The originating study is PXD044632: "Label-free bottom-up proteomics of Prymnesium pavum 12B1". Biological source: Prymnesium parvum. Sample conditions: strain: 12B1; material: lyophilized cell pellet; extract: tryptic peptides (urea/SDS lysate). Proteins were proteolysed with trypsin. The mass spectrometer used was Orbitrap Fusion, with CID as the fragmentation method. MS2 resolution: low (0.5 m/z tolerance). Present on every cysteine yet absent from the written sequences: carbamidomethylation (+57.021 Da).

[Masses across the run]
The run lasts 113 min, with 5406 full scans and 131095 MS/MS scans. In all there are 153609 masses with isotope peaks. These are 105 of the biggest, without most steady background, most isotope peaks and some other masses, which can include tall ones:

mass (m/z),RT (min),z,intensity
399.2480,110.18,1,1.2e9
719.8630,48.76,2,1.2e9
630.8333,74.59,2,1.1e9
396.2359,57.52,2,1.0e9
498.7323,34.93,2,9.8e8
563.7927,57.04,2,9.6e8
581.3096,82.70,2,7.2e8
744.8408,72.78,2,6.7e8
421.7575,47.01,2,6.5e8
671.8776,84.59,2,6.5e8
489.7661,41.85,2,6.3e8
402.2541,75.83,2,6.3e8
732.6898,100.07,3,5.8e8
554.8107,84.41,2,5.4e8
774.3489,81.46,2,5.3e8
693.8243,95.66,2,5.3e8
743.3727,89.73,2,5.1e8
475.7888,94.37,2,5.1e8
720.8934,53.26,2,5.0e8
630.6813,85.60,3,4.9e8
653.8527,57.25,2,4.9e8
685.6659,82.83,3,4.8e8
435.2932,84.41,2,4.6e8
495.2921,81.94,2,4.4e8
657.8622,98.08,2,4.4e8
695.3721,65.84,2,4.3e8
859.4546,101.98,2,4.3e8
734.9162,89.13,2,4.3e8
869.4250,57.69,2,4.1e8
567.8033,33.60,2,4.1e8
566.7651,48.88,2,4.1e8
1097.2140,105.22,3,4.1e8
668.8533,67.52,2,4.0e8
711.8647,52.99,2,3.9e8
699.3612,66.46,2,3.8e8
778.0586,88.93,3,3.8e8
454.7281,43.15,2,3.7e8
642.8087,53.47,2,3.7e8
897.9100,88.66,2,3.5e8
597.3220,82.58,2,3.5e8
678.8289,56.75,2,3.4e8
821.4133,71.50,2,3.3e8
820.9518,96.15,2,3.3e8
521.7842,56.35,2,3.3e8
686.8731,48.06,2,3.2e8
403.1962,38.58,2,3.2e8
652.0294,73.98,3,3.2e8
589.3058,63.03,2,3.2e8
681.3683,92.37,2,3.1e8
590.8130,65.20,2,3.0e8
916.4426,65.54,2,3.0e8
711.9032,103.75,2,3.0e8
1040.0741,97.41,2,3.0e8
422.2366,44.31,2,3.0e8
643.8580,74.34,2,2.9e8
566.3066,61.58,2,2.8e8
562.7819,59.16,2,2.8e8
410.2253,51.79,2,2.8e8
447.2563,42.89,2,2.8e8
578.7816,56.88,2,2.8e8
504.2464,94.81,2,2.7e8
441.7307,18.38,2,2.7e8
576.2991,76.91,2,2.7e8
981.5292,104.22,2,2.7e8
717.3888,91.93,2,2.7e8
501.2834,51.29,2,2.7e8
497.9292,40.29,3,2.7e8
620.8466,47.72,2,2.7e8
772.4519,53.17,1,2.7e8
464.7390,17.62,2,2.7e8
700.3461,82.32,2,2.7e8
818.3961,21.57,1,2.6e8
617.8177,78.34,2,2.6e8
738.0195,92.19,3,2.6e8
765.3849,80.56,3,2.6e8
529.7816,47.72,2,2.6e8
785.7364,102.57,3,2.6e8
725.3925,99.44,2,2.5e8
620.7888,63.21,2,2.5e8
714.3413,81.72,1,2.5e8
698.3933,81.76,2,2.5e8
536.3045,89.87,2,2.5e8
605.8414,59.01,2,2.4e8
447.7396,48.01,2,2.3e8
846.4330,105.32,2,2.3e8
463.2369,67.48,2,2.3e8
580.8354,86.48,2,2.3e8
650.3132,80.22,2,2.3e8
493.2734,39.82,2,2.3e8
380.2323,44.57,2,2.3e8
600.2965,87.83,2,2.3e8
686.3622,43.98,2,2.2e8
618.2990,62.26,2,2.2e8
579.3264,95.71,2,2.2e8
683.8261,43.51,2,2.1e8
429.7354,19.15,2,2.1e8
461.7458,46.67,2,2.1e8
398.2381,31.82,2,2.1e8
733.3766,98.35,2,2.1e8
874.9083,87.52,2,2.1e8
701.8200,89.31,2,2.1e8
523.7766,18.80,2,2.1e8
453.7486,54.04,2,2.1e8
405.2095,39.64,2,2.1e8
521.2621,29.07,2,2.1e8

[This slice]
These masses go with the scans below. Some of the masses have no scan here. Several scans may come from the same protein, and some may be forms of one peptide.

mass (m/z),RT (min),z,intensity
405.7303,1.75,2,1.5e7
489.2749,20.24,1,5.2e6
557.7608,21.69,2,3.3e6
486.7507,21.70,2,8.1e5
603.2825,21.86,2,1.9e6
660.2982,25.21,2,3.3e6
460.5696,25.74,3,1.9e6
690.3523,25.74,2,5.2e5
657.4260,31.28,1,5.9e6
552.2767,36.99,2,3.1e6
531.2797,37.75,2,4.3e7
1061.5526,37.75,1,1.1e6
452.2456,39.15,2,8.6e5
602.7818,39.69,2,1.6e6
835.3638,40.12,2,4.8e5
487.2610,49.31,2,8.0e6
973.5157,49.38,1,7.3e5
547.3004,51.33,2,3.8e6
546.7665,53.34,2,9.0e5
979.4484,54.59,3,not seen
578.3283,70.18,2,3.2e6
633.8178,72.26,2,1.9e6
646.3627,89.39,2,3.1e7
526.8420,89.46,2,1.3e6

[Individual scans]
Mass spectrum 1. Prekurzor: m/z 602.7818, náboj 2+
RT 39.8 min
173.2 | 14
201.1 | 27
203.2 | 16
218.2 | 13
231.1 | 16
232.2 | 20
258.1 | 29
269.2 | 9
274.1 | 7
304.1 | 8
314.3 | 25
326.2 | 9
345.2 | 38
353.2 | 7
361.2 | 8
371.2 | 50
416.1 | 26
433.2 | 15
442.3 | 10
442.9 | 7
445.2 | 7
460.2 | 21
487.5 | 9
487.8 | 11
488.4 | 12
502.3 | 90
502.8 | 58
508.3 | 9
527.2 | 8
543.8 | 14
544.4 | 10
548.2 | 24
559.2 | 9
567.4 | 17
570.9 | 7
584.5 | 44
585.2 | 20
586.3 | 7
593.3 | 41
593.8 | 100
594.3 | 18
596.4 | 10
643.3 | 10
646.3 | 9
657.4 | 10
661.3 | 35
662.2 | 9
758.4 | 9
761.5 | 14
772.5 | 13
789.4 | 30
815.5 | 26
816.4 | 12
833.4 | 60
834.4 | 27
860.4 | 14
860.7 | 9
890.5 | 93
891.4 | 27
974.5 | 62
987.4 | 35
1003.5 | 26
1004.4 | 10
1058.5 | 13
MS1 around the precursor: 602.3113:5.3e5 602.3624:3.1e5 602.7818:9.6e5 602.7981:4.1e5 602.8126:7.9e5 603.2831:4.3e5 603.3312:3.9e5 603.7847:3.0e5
First choice: MVNAQLDEER (0.99)
Source protein: Insulin-degrading enzyme (AB1Y20_006018, A0AB34J1H0)
Labelled peaks: y2 304.1, y3 433.2, y4 548.2, y5 661.3, y6 789.4, y7 860.4, y8 974.5, y8²⁺ 487.8, b2 231.1, b3 345.2, b4 416.1, b5 544.4, b6 657.4, b7 772.5, y5-H2O 643.3, b5-NH3 527.2, a2 203.2, p-H2O²⁺ 593.8, y5 iso1 662.2

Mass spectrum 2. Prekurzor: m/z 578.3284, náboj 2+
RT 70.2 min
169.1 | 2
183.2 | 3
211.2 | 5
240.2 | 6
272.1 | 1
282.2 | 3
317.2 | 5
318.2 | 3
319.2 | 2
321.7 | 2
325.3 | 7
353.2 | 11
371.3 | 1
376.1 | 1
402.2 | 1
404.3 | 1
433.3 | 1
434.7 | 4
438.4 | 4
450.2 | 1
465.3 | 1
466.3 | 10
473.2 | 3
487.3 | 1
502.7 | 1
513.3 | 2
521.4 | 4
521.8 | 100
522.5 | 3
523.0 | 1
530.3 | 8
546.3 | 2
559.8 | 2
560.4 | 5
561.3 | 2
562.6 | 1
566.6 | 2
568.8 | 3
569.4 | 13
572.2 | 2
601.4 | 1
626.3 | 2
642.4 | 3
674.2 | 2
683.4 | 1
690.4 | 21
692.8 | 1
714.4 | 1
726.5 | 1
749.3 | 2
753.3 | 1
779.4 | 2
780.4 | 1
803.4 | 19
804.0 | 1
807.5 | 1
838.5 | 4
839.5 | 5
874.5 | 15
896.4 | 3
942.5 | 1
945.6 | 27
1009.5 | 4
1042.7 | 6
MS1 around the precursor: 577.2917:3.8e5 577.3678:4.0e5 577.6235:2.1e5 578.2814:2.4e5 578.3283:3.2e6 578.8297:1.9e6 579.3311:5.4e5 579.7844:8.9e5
First choice: IPAALCGGVGLK (0.99)
Source protein: Amidase domain-containing protein (AB1Y20_004593, A0AB34IWW5)
Labelled peaks: y3 317.2, y6 530.3, y7 690.4, y8 803.4, y9 874.5, y10 945.6, y11 1042.7, y11²⁺ 521.8, b2 211.2, b3 282.2, b4 353.2, b5 466.3, b9 839.5, b10 896.4, b11 1009.5, y6-NH3 513.3, a2 183.2, a4 325.3, p-H2O²⁺ 569.4

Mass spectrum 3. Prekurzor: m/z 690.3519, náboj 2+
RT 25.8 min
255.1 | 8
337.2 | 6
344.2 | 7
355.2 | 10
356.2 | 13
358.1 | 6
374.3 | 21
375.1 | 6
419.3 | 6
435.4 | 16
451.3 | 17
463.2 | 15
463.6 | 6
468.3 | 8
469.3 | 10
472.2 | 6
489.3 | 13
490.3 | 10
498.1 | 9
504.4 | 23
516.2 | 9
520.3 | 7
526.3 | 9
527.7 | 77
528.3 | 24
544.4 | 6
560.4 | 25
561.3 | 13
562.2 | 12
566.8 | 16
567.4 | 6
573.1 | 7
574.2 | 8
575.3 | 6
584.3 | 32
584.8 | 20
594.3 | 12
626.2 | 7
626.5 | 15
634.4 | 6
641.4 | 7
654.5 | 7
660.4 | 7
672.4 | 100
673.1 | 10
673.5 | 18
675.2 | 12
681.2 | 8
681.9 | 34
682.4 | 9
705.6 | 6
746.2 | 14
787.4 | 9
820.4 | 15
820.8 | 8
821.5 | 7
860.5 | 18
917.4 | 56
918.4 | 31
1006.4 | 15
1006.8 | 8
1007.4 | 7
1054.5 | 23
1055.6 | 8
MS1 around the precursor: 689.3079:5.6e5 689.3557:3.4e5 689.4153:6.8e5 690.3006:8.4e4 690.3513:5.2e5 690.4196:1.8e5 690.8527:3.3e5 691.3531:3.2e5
First choice: VLLHGNADADQAR (0.99)
Source protein: Insulin-degrading enzyme (AB1Y20_006018, A0AB34J1H0)
Labelled peaks: y3 374.3, y4 489.3, y5 560.4, y6 675.2, y7 746.2, y8 860.5, y9 917.4, y10 1054.5, y10²⁺ 527.7, y11²⁺ 584.3, b4 463.2, b5 520.3, b6 634.4, b7 705.6, b8 820.4, b10 1006.4, y3-H2O 356.2, y4-NH3 472.2, a4 435.4, y3 iso1 375.1, y9 iso1 918.4, y10 iso1 1055.6

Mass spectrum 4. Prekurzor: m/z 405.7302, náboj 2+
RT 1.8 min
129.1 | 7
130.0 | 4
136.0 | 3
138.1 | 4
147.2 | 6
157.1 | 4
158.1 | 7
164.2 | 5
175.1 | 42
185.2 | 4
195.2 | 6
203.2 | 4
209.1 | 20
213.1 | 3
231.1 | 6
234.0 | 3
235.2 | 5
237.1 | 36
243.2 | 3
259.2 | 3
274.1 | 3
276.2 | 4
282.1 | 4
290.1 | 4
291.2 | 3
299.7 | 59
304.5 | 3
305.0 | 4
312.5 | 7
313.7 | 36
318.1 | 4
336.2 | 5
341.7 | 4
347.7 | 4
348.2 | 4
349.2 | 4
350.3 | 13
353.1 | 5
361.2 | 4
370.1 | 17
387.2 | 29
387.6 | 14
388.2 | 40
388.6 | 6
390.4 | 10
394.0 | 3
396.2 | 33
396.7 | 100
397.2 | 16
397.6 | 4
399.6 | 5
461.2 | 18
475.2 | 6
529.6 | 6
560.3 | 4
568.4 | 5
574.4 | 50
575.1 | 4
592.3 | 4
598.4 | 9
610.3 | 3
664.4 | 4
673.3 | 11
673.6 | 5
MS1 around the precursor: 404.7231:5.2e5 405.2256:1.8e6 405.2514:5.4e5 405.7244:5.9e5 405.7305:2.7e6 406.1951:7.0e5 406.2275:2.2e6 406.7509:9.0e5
First choice: HVVSNVR (0.90)
Source protein: Fungal lipase-like domain-containing protein (AB1Y20_010566, A0AB34IQ29)
Labelled peaks: y1 175.1, y2 274.1, y3 388.2, y4 475.2, y5 574.4, y6 673.3, b2 237.1, b3 336.2, y1-H2O 157.1, y1-NH3 158.1, y3-H2O 370.1, b3-H2O 318.1, a2 209.1, p-H2O²⁺ 396.7

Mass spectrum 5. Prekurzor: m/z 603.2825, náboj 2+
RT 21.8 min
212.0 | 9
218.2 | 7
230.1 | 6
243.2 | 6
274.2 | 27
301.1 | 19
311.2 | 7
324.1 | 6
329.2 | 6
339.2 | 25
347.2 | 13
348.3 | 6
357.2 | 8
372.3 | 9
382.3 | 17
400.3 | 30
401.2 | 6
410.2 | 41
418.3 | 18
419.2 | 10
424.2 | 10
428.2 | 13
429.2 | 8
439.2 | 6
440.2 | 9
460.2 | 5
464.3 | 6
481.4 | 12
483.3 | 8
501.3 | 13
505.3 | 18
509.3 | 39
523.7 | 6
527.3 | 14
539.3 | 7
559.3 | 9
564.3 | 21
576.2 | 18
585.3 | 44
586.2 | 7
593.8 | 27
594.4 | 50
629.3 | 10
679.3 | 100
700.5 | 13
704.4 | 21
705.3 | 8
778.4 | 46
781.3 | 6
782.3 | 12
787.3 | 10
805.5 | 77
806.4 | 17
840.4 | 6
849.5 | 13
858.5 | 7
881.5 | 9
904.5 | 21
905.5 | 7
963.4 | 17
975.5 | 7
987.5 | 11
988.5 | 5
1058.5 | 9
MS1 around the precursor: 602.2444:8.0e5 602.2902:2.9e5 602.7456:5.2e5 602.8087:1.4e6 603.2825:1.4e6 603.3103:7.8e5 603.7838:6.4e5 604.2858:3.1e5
First choice: ELNAVDSENSK (0.99)
Source protein: Insulin-degrading enzyme (AB1Y20_006018, A0AB34J1H0)
Labelled peaks: y5 564.3, y6 679.3, y7 778.4, y8 849.5, y9 963.4, b2 243.2, b3 357.2, b4 428.2, b5 527.3, b8 858.5, y4-NH3 460.2, y10-H2O 1058.5, b3-H2O 339.2, b4-H2O 410.2, b5-H2O 509.3, b8-H2O 840.4, a3 329.2, a4 400.3, p-H2O²⁺ 594.4

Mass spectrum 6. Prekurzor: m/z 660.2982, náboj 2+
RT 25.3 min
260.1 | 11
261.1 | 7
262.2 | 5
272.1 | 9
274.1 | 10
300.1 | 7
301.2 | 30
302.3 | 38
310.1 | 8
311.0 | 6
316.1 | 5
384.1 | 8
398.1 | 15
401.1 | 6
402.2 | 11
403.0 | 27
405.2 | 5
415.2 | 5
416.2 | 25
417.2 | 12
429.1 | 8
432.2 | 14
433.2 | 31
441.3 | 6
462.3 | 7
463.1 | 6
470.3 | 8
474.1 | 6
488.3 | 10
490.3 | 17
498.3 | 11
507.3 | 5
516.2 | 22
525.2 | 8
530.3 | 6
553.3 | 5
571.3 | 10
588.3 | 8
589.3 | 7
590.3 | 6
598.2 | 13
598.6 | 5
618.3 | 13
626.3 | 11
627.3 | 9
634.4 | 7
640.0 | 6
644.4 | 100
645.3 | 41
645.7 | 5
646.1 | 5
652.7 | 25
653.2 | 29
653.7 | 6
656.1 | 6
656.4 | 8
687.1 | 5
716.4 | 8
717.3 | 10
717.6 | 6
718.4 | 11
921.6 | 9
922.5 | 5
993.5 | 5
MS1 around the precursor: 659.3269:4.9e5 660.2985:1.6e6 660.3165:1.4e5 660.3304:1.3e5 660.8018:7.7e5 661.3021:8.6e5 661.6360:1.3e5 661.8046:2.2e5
First choice: unassigned

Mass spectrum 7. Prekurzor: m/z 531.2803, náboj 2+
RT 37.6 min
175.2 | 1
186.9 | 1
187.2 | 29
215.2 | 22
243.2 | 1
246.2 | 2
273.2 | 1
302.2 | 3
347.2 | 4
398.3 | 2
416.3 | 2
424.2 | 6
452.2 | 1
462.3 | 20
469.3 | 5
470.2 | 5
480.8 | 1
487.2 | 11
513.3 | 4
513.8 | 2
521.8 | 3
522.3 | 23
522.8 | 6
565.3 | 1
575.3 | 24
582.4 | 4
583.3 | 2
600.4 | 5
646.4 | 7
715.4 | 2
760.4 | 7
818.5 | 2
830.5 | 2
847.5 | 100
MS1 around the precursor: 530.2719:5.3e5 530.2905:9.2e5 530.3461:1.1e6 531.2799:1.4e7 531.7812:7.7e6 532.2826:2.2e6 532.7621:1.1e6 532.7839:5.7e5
First choice: SAAKEIDTAR (0.99)
Source protein: dolichyl-diphosphooligosaccharide--protein glycotransferase (AB1Y20_020255, A0AB34JU54)
Labelled peaks: y1 175.2, y2 246.2, y3 347.2, y4 462.3, y5 575.3, b5 487.2, b6 600.4, b7 715.4, b5-H2O 469.3, b5-NH3 470.2, b6-H2O 582.4, p-H2O²⁺ 522.3

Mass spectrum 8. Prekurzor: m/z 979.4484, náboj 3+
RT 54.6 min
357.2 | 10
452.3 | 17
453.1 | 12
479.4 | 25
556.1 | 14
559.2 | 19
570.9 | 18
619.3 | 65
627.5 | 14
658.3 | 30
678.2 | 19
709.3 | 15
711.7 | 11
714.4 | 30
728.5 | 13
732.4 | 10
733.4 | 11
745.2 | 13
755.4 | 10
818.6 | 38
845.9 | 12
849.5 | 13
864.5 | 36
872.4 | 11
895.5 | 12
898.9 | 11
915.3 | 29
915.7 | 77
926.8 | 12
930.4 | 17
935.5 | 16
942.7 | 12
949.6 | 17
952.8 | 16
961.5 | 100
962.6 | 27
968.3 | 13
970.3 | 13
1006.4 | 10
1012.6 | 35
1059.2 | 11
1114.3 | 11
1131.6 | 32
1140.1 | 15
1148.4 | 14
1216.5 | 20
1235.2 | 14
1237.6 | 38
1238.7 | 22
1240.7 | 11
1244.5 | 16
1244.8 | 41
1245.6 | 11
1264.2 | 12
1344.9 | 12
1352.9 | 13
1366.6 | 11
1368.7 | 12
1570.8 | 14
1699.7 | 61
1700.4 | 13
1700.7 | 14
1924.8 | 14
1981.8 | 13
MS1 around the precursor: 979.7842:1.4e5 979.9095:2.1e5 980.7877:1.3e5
First choice: AEATDAVSDEKPAADVEPGAGHSAEIADGR (0.90)
Source protein: Vacuolar protein sorting-associated protein 54 (AB1Y20_014539, A0AB34IB05)
Labelled peaks: y8 818.6, y10 1012.6, y12²⁺ 570.9, y13 1237.6, y13²⁺ 619.3, y14 1366.6, y15²⁺ 733.4, y23²⁺ 1140.1, y28²⁺ 1368.7, b6 559.2, b7 658.3, b8 745.2, b16 1570.8, b17 1699.7, b18²⁺ 898.9, b20 1924.8, b21 1981.8, b27³⁺ 864.5, b28²⁺ 1352.9, y7-NH3 714.4, y13 iso1 1238.7

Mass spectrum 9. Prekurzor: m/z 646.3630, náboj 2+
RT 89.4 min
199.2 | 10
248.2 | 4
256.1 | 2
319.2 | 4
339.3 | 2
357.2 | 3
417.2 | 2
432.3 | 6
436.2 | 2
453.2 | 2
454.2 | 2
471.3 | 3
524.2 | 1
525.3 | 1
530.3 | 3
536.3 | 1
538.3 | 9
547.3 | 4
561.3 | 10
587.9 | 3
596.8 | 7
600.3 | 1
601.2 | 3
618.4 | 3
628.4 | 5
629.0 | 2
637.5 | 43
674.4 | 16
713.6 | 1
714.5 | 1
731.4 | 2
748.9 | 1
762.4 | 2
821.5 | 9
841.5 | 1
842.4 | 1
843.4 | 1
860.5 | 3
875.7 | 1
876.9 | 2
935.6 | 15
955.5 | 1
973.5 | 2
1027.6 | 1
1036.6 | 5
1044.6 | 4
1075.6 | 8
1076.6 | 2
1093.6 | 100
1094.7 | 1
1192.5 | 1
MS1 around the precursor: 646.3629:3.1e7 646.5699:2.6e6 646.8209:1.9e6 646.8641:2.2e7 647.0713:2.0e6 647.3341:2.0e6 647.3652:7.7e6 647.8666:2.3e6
First choice: MIQYLLLQNR (0.25); alternatively ESRYLLIVNGK (0.10)
The fragments do not clearly separate these candidates.
Source protein: AP complex subunit sigma (AB1Y20_013845, A0AB34IGN4), if the peptide is right
Labelled peaks (first sequence): y3 417.2, y4 530.3, p-H2O²⁺ 637.5

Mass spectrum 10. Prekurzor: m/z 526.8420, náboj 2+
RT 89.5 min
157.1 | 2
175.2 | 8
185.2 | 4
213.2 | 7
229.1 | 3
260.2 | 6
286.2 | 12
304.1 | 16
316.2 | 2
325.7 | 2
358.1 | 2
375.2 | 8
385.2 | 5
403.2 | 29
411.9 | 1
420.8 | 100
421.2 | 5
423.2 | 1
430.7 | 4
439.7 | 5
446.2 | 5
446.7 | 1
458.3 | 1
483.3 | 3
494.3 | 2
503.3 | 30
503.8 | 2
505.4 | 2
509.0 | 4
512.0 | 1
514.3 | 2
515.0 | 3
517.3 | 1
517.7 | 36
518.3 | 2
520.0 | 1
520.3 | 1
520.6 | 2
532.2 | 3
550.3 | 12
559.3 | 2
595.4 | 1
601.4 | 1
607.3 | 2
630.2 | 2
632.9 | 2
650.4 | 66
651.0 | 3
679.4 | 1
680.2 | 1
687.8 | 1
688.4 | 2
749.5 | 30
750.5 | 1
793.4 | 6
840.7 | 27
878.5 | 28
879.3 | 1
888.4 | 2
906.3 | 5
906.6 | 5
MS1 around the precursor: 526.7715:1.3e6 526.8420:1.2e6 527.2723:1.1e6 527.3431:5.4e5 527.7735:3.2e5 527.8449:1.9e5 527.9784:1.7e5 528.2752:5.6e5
First choice: LVPLATGLLR (0.95)
Source protein: Vacuolar protein sorting-associated protein 54 (AB1Y20_014539, A0AB34IB05)
Labelled peaks: y1 175.2, y8 840.7, y8²⁺ 420.8, b2 213.2, b5 494.3, b9 878.5, y1-H2O 157.1, a2 185.2, p-H2O²⁺ 517.7

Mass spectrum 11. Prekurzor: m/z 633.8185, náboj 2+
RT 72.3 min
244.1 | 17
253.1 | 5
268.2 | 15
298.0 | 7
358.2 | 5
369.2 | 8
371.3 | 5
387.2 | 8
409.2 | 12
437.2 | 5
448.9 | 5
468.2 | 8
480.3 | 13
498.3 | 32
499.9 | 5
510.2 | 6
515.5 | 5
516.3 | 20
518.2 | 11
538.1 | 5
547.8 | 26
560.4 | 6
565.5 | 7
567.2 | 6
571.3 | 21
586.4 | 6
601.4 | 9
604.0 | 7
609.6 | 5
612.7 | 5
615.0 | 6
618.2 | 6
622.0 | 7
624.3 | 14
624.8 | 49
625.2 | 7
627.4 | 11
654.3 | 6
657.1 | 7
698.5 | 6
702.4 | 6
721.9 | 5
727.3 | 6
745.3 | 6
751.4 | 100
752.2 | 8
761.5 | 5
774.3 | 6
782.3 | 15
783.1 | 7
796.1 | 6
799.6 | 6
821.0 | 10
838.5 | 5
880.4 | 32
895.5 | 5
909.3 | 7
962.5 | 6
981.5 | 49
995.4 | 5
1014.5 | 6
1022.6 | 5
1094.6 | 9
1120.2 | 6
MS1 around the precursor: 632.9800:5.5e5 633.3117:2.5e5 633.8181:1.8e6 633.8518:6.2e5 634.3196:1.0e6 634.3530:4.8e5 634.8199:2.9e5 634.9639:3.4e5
First choice: ATLTEPWYGTK (0.99)
Source protein: Insulin-degrading enzyme (AB1Y20_006018, A0AB34J1H0)
Labelled peaks: y4 468.2, y5 654.3, y6 751.4, y7 880.4, y8 981.5, y9 1094.6, y9²⁺ 547.8, b4 387.2, b5 516.3, b8 962.5, b3-H2O 268.2, b4-H2O 369.2, b5-H2O 498.3, p-H2O²⁺ 624.8

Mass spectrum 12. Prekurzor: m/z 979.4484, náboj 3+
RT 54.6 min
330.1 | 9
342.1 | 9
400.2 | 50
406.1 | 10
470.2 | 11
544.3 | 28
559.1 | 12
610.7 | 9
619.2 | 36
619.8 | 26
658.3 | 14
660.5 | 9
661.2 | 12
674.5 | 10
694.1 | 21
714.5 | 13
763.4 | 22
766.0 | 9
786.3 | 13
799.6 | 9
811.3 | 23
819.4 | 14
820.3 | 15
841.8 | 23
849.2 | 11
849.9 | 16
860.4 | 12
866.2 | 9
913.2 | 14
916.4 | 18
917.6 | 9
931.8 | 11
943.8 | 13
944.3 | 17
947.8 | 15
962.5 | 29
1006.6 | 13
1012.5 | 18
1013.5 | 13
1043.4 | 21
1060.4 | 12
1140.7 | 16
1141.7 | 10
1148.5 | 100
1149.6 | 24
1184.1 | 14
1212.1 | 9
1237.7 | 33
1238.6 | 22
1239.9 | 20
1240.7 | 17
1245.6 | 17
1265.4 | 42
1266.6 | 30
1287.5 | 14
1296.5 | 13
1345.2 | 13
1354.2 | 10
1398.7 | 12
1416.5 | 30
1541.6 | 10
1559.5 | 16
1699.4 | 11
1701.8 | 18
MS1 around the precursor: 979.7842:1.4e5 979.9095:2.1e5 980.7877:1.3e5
The same precursor as scan 8 and at about the same time. The peaks in common include that scan's b7, y10, y13 and y13²⁺.
First choice: AEATDAVSDEKPAADVEPGAGHSAEIADGR (0.90)
Source protein: Vacuolar protein sorting-associated protein 54 (AB1Y20_014539, A0AB34IB05)
Labelled peaks: y6 660.5, y10 1012.5, y12 1140.7, y13 1237.7, y13²⁺ 619.2, b7 658.3, b9 860.4, b16²⁺ 786.3, b22²⁺ 1060.4, y4-H2O 400.2, y7-NH3 714.5, b5-H2O 470.2, b6 or b11²⁺ 559.1, y10 iso1 1013.5, y12 iso1 1141.7, y13 iso1 1238.6

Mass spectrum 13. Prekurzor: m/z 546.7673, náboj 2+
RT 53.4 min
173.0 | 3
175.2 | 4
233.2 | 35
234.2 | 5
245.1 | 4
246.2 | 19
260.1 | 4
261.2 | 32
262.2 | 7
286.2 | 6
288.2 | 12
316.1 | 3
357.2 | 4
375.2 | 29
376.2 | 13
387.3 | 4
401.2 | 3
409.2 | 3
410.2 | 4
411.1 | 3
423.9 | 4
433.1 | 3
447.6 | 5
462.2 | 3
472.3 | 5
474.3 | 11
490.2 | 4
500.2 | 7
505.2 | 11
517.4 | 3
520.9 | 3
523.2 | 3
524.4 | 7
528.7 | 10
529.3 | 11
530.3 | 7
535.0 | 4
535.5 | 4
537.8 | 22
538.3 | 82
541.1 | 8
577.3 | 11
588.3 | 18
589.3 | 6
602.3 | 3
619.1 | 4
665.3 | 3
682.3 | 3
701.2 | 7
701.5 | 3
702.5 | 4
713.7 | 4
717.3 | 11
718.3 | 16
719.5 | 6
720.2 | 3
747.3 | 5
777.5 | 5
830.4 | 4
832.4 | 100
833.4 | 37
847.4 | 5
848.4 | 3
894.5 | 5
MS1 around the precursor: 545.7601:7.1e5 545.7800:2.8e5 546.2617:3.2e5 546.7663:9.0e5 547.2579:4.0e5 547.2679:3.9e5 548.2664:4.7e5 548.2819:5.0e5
First choice: LFDENVEAR (0.99)
Source protein: dolichyl-diphosphooligosaccharide--protein glycotransferase (AB1Y20_020255, A0AB34JU54)
Labelled peaks: y1 175.2, y2 246.2, y3 375.2, y4 474.3, y5 588.3, y6 717.3, y7 832.4, y8²⁺ 490.2, b2 261.2, b3 376.2, b4 505.2, b6 718.3, b7 847.4, y3-H2O 357.2, b5-NH3 602.3, b7-NH3 830.4, a2 233.2, p-H2O²⁺ 537.8, y5 iso1 589.3, b6 iso1 719.5, y7 iso1 833.4, b7 iso1 848.4

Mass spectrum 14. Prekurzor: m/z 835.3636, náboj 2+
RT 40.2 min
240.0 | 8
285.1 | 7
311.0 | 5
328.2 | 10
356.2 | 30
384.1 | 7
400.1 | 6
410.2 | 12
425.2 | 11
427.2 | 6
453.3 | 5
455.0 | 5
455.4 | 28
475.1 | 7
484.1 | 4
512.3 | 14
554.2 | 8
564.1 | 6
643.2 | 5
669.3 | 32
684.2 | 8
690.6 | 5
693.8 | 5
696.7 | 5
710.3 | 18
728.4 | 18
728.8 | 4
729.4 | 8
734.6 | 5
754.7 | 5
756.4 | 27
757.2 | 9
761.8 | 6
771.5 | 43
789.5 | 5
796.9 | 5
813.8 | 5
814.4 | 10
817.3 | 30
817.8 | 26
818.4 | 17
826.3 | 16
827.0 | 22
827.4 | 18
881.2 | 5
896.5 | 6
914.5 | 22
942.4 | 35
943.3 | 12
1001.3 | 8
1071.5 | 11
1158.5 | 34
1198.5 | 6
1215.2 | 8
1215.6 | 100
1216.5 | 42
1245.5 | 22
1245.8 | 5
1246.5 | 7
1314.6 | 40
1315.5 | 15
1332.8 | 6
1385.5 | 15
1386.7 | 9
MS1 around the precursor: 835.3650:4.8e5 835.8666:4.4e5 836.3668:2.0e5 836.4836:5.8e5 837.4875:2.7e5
First choice: AAAAAVGSEDASDESYR (0.99)
Source protein: Sulfatase N-terminal domain-containing protein (AB1Y20_017051, A0AB34IBI5)
Labelled peaks: y3 425.2, y4 554.2, y5 669.3, y6 756.4, y7 827.4, y8 942.4, y9 1071.5, y10 1158.5, y11 1215.6, y12 1314.6, y13 1385.5, y14²⁺ 728.8, b4 285.1, b5 356.2, b6 455.4, b7 512.3, b9 728.4, b11 914.5, b12 1001.3, b14 1245.5, y11-NH3 1198.5, b9-H2O 710.3, b11-H2O 896.5, a5 328.2, a6 427.2, p-H2O²⁺ 826.3, y8 iso1 943.3, y11 iso1 1216.5, y12 iso1 1315.5, y13 iso1 1386.7

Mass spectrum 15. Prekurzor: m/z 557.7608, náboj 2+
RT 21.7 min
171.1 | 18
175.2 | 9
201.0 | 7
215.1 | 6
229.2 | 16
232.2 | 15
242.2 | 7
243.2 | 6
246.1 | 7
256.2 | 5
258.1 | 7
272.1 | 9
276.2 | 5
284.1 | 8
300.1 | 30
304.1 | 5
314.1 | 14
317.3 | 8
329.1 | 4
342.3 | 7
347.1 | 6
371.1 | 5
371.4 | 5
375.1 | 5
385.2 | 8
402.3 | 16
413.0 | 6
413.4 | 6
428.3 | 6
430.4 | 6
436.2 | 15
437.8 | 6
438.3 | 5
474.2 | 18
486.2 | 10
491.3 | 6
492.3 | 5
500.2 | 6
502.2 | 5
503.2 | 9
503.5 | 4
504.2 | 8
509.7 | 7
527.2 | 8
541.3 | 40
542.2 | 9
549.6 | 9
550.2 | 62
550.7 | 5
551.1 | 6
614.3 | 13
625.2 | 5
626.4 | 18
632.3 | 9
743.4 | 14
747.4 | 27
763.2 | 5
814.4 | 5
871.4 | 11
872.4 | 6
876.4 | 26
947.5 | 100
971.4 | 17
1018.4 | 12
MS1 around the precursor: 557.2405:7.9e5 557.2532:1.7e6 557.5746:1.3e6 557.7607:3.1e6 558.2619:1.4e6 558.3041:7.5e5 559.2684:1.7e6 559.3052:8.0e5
First choice: no peptide assigned

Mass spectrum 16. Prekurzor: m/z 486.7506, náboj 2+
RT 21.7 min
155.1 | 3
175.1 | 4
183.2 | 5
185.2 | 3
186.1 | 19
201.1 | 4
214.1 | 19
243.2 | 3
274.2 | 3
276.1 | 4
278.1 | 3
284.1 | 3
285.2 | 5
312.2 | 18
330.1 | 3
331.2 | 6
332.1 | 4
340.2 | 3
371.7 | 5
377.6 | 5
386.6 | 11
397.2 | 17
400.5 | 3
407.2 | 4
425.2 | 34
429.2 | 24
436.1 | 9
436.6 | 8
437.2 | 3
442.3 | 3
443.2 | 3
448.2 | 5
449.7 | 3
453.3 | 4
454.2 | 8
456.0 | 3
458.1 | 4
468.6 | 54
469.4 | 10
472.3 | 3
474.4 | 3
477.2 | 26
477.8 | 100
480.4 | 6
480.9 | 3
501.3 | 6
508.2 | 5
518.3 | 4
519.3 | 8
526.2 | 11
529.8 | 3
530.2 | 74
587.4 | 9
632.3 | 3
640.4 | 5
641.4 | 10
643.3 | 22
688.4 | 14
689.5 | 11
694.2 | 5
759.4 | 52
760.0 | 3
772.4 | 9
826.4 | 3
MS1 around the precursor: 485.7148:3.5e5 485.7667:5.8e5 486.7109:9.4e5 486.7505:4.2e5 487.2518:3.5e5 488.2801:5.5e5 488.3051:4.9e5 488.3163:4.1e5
First choice: NVATPVDEK (0.98)
Source protein: Calcineurin-like phosphoesterase domain-containing protein (AB1Y20_006877, A0AB34J1X1)
Labelled peaks: y2 276.1, y5 587.4, y6 688.4, y7 759.4, b2 214.1, b3 285.2, b8 826.4, y4-H2O 472.3, a2 186.1, p-H2O²⁺ 477.8

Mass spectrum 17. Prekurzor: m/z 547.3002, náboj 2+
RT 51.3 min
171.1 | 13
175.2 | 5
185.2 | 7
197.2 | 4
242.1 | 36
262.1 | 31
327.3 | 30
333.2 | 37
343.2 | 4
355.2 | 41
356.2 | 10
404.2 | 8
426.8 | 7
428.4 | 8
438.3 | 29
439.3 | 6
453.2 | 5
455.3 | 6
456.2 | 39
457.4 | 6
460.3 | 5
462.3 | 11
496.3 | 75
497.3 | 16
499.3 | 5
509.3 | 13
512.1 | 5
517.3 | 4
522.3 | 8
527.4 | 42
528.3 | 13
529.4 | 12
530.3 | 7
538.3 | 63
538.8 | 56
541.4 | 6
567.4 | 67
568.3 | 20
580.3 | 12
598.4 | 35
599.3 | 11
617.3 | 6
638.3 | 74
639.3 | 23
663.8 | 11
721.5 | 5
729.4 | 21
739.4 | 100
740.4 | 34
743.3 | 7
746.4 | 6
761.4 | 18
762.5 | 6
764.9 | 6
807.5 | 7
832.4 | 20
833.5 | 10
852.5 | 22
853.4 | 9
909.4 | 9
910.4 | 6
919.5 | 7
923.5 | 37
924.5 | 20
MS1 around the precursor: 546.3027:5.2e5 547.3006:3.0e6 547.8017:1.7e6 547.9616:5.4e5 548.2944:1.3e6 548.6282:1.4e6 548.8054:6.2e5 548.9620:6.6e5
First choice: VAALTAAYASR (0.99)
Source protein: Amidase domain-containing protein (AB1Y20_004593, A0AB34IWW5)
Labelled peaks: y1 175.2, y2 262.1, y3 333.2, y4 496.3, y5 567.4, y6 638.3, y7 739.4, y8 852.5, y8²⁺ 426.8, y9 923.5, y9²⁺ 462.3, b2 171.1, b3 242.1, b4 355.2, b5 456.2, b6 527.4, b7 598.4, b8 761.4, b9 832.4, b10 919.5, b5-H2O 438.3, b6-H2O 509.3, b7-H2O 580.3, a4 327.3, a5 428.4, p-H2O²⁺ 538.3, b4 iso1 356.2, b5-H2O iso1 439.3, y4 iso1 497.3, b6 iso1 528.3, y5 iso1 568.3, b7 iso1 599.3, y6 iso1 639.3, y7 iso1 740.4, b8 iso1 762.5, b9 iso1 833.5, y8 iso1 853.4, y9 iso1 924.5

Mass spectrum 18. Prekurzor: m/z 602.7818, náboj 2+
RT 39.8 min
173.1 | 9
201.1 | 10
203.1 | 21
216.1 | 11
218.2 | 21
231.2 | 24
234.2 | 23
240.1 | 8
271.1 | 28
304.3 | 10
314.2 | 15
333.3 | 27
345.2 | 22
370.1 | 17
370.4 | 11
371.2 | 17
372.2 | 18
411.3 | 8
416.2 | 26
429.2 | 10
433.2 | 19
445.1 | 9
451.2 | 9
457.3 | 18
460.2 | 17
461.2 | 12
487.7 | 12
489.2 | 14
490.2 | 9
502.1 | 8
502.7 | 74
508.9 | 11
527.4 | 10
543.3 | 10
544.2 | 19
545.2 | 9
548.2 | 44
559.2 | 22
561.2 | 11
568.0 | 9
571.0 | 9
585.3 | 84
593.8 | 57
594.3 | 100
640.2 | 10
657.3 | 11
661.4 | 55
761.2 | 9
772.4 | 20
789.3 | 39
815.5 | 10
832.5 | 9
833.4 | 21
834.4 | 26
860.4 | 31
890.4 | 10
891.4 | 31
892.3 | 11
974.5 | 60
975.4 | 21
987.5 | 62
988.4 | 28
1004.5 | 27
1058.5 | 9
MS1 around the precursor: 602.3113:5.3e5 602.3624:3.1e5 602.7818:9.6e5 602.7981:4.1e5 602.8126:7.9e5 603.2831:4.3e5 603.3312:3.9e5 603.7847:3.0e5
Same precursor as scan 1 and at about the same time. Shared peaks include scan 1's b7, y2, y3, y4, y5, y6, y7 and y8.
First choice: MVNAQLDEER (0.99)
Source protein: Insulin-degrading enzyme (AB1Y20_006018, A0AB34J1H0)
Labelled peaks: y2 304.3, y3 433.2, y4 548.2, y5 661.4, y6 789.3, y7 860.4, y8 974.5, b2 231.2, b3 345.2, b4 416.2, b5 544.2, b6 657.3, b7 772.4, a2 203.1, p-H2O²⁺ 593.8, b5 iso1 545.2, y8 iso1 975.4

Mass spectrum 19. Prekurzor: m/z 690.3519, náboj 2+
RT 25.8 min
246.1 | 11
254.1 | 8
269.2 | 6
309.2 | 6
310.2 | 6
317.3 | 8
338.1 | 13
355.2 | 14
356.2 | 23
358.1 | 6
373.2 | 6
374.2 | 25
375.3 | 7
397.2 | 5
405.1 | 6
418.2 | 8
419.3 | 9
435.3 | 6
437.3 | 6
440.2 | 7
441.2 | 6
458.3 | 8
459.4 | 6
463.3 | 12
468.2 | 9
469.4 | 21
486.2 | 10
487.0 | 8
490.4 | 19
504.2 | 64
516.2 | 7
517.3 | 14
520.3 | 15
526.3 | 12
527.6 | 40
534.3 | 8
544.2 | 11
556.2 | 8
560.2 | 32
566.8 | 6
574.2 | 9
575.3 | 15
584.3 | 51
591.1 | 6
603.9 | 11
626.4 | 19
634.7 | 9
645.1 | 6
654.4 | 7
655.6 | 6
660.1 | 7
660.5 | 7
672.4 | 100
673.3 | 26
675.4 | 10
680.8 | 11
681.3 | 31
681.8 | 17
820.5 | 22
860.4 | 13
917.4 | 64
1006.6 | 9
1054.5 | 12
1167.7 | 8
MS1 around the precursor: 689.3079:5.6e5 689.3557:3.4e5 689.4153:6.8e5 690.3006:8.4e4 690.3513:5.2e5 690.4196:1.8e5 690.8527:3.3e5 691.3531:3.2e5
The same precursor as scan 3 and at about the same time. The peaks in common include scan 3's y3, y5, y6, y8, y9, y10, y10²⁺ and y11²⁺.
First choice: VLLHGNADADQAR (0.99)
Source protein: Insulin-degrading enzyme (AB1Y20_006018, A0AB34J1H0)
Labelled peaks: y2 246.1, y3 374.2, y5 560.2, y6 675.4, y6²⁺ 338.1, y8 860.4, y9 917.4, y10 1054.5, y10²⁺ 527.6, y11 1167.7, y11²⁺ 584.3, b4 463.3, b5 520.3, b8 820.5, b10²⁺ 504.2, y3-H2O 356.2, a4 435.3, p-H2O²⁺ 681.3, y3 iso1 375.3

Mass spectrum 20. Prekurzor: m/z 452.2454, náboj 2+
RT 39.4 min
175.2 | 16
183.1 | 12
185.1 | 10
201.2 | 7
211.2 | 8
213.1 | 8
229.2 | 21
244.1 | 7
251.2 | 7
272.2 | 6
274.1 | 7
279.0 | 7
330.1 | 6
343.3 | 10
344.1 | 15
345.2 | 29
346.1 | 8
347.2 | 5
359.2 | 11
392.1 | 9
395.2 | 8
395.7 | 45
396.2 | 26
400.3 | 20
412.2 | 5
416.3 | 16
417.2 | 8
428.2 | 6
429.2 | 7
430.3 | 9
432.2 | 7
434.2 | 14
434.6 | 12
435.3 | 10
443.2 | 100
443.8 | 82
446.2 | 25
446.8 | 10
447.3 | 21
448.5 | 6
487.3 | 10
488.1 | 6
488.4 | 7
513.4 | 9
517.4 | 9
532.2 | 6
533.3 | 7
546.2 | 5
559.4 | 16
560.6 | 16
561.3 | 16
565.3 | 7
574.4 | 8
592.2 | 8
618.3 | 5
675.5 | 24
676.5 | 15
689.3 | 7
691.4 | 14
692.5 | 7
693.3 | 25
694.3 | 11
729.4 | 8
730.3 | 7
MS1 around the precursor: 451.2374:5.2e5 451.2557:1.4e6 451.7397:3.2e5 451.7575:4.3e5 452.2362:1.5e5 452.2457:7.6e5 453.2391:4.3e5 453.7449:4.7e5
First choice: IDTSAAGLR (0.90)
Source protein: DNA-directed RNA polymerase I subunit RPA49 (AB1Y20_021404, A0AB34JJP0)
Labelled peaks: y1 175.2, y3 345.2, y4 416.3, y5 487.3, y6 574.4, y7 675.5, y8²⁺ 395.7, b2 229.2, b6 559.4, b8 729.4, b2-H2O 211.2, a2 201.2, p-H2O²⁺ 443.2

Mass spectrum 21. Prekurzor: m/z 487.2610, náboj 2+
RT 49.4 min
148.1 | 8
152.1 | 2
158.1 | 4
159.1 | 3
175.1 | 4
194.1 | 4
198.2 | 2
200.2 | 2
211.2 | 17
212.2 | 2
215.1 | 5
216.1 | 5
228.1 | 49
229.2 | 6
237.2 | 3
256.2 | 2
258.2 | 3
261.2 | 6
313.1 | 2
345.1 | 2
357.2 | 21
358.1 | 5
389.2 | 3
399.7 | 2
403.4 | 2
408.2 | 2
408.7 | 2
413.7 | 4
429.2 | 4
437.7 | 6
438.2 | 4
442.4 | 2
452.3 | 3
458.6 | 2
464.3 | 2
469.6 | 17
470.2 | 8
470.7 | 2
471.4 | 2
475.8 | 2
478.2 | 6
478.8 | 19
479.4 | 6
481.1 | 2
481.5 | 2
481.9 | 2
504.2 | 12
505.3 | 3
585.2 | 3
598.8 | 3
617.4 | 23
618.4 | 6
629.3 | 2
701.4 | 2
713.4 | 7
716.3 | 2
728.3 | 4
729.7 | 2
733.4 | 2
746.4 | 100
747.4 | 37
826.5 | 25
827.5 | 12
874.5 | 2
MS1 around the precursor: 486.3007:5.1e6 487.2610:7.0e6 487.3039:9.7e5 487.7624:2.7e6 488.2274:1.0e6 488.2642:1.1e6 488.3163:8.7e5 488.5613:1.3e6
First choice: VQELDKLE (0.99)
Source protein: AP complex subunit sigma (AB1Y20_013845, A0AB34IGN4)
Labelled peaks: y1 148.1, y2 261.2, y3 389.2, y4 504.2, y5 617.4, y6 746.4, y7²⁺ 437.7, b2 228.1, b3 357.2, b4 470.2, b5 585.2, b6 713.4, b7 826.5, y6-H2O 728.3, b2-NH3 211.2, b4-H2O 452.3, a2 200.2, b3 iso1 358.1, y4 iso1 505.3, y5 iso1 618.4, y6 iso1 747.4, b7 iso1 827.5

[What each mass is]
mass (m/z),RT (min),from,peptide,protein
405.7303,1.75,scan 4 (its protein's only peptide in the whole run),HVVSNVR,Fungal lipase-like domain-containing protein (A0AB34IQ29) (rests on one peptide)
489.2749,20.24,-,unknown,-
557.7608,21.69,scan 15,unknown,-
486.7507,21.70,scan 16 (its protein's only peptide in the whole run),NVATPVDEK,Calcineurin-like phosphoesterase domain-containing protein (A0AB34J1X1) (rests on one peptide)
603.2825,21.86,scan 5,ELNAVDSENSK,Insulin-degrading enzyme (A0AB34J1H0)
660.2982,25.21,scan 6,unknown,-
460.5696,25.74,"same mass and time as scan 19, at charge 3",VLLHGNADADQAR,Insulin-degrading enzyme (A0AB34J1H0)
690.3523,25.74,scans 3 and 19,VLLHGNADADQAR,Insulin-degrading enzyme (A0AB34J1H0)
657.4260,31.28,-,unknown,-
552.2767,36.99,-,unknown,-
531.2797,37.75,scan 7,SAAKEIDTAR,dolichyl-diphosphooligosaccharide--protein glycotransferase (A0AB34JU54)
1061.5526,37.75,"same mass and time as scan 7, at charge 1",SAAKEIDTAR,dolichyl-diphosphooligosaccharide--protein glycotransferase (A0AB34JU54)
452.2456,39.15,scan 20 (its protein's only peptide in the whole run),IDTSAAGLR,DNA-directed RNA polymerase I subunit RPA49 (A0AB34JJP0) (rests on one peptide)
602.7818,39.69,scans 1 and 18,MVNAQLDEER,Insulin-degrading enzyme (A0AB34J1H0)
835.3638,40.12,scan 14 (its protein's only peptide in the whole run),AAAAAVGSEDASDESYR,Sulfatase N-terminal domain-containing protein (A0AB34IBI5) (rests on one peptide)
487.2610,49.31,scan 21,VQELDKLE,AP complex subunit sigma (A0AB34IGN4)
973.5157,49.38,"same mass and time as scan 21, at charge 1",VQELDKLE,AP complex subunit sigma (A0AB34IGN4)
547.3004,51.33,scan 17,VAALTAAYASR,Amidase domain-containing protein (A0AB34IWW5)
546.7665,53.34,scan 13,LFDENVEAR,dolichyl-diphosphooligosaccharide--protein glycotransferase (A0AB34JU54)
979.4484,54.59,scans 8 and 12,AEATDAVSDEKPAADVEPGAGHSAEIADGR,Vacuolar protein sorting-associated protein 54 (A0AB34IB05)
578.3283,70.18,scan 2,IPAALCGGVGLK,Amidase domain-containing protein (A0AB34IWW5)
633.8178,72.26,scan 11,ATLTEPWYGTK,Insulin-degrading enzyme (A0AB34J1H0)
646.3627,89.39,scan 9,MIQYLLLQNR (only a guess),"AP complex subunit sigma (A0AB34IGN4), if the peptide is right"
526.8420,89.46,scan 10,LVPLATGLLR,Vacuolar protein sorting-associated protein 54 (A0AB34IB05)

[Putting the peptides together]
- Scans 1, 3, 5, 11, 18 and 19: 4 peptides of Insulin-degrading enzyme (AB1Y20_006018, A0AB34J1H0). These scans cover residues 147-157, 477-487, 644-653 and 725-737 of its 1010 residues.
- Scans 2 and 17: 2 peptides of Amidase domain-containing protein (AB1Y20_004593, A0AB34IWW5). These scans cover residues 124-134 and 306-317 of its 607 residues.
- Scans 7 and 13: 2 peptides of dolichyl-diphosphooligosaccharide--protein glycotransferase (AB1Y20_020255, A0AB34JU54). These scans cover residues 466-475 and 491-499 of its 755 residues.
- Scans 8, 10 and 12: 2 peptides of Vacuolar protein sorting-associated protein 54 (AB1Y20_014539, A0AB34IB05). These scans cover residues 320-329 and 364-393 of its 866 residues.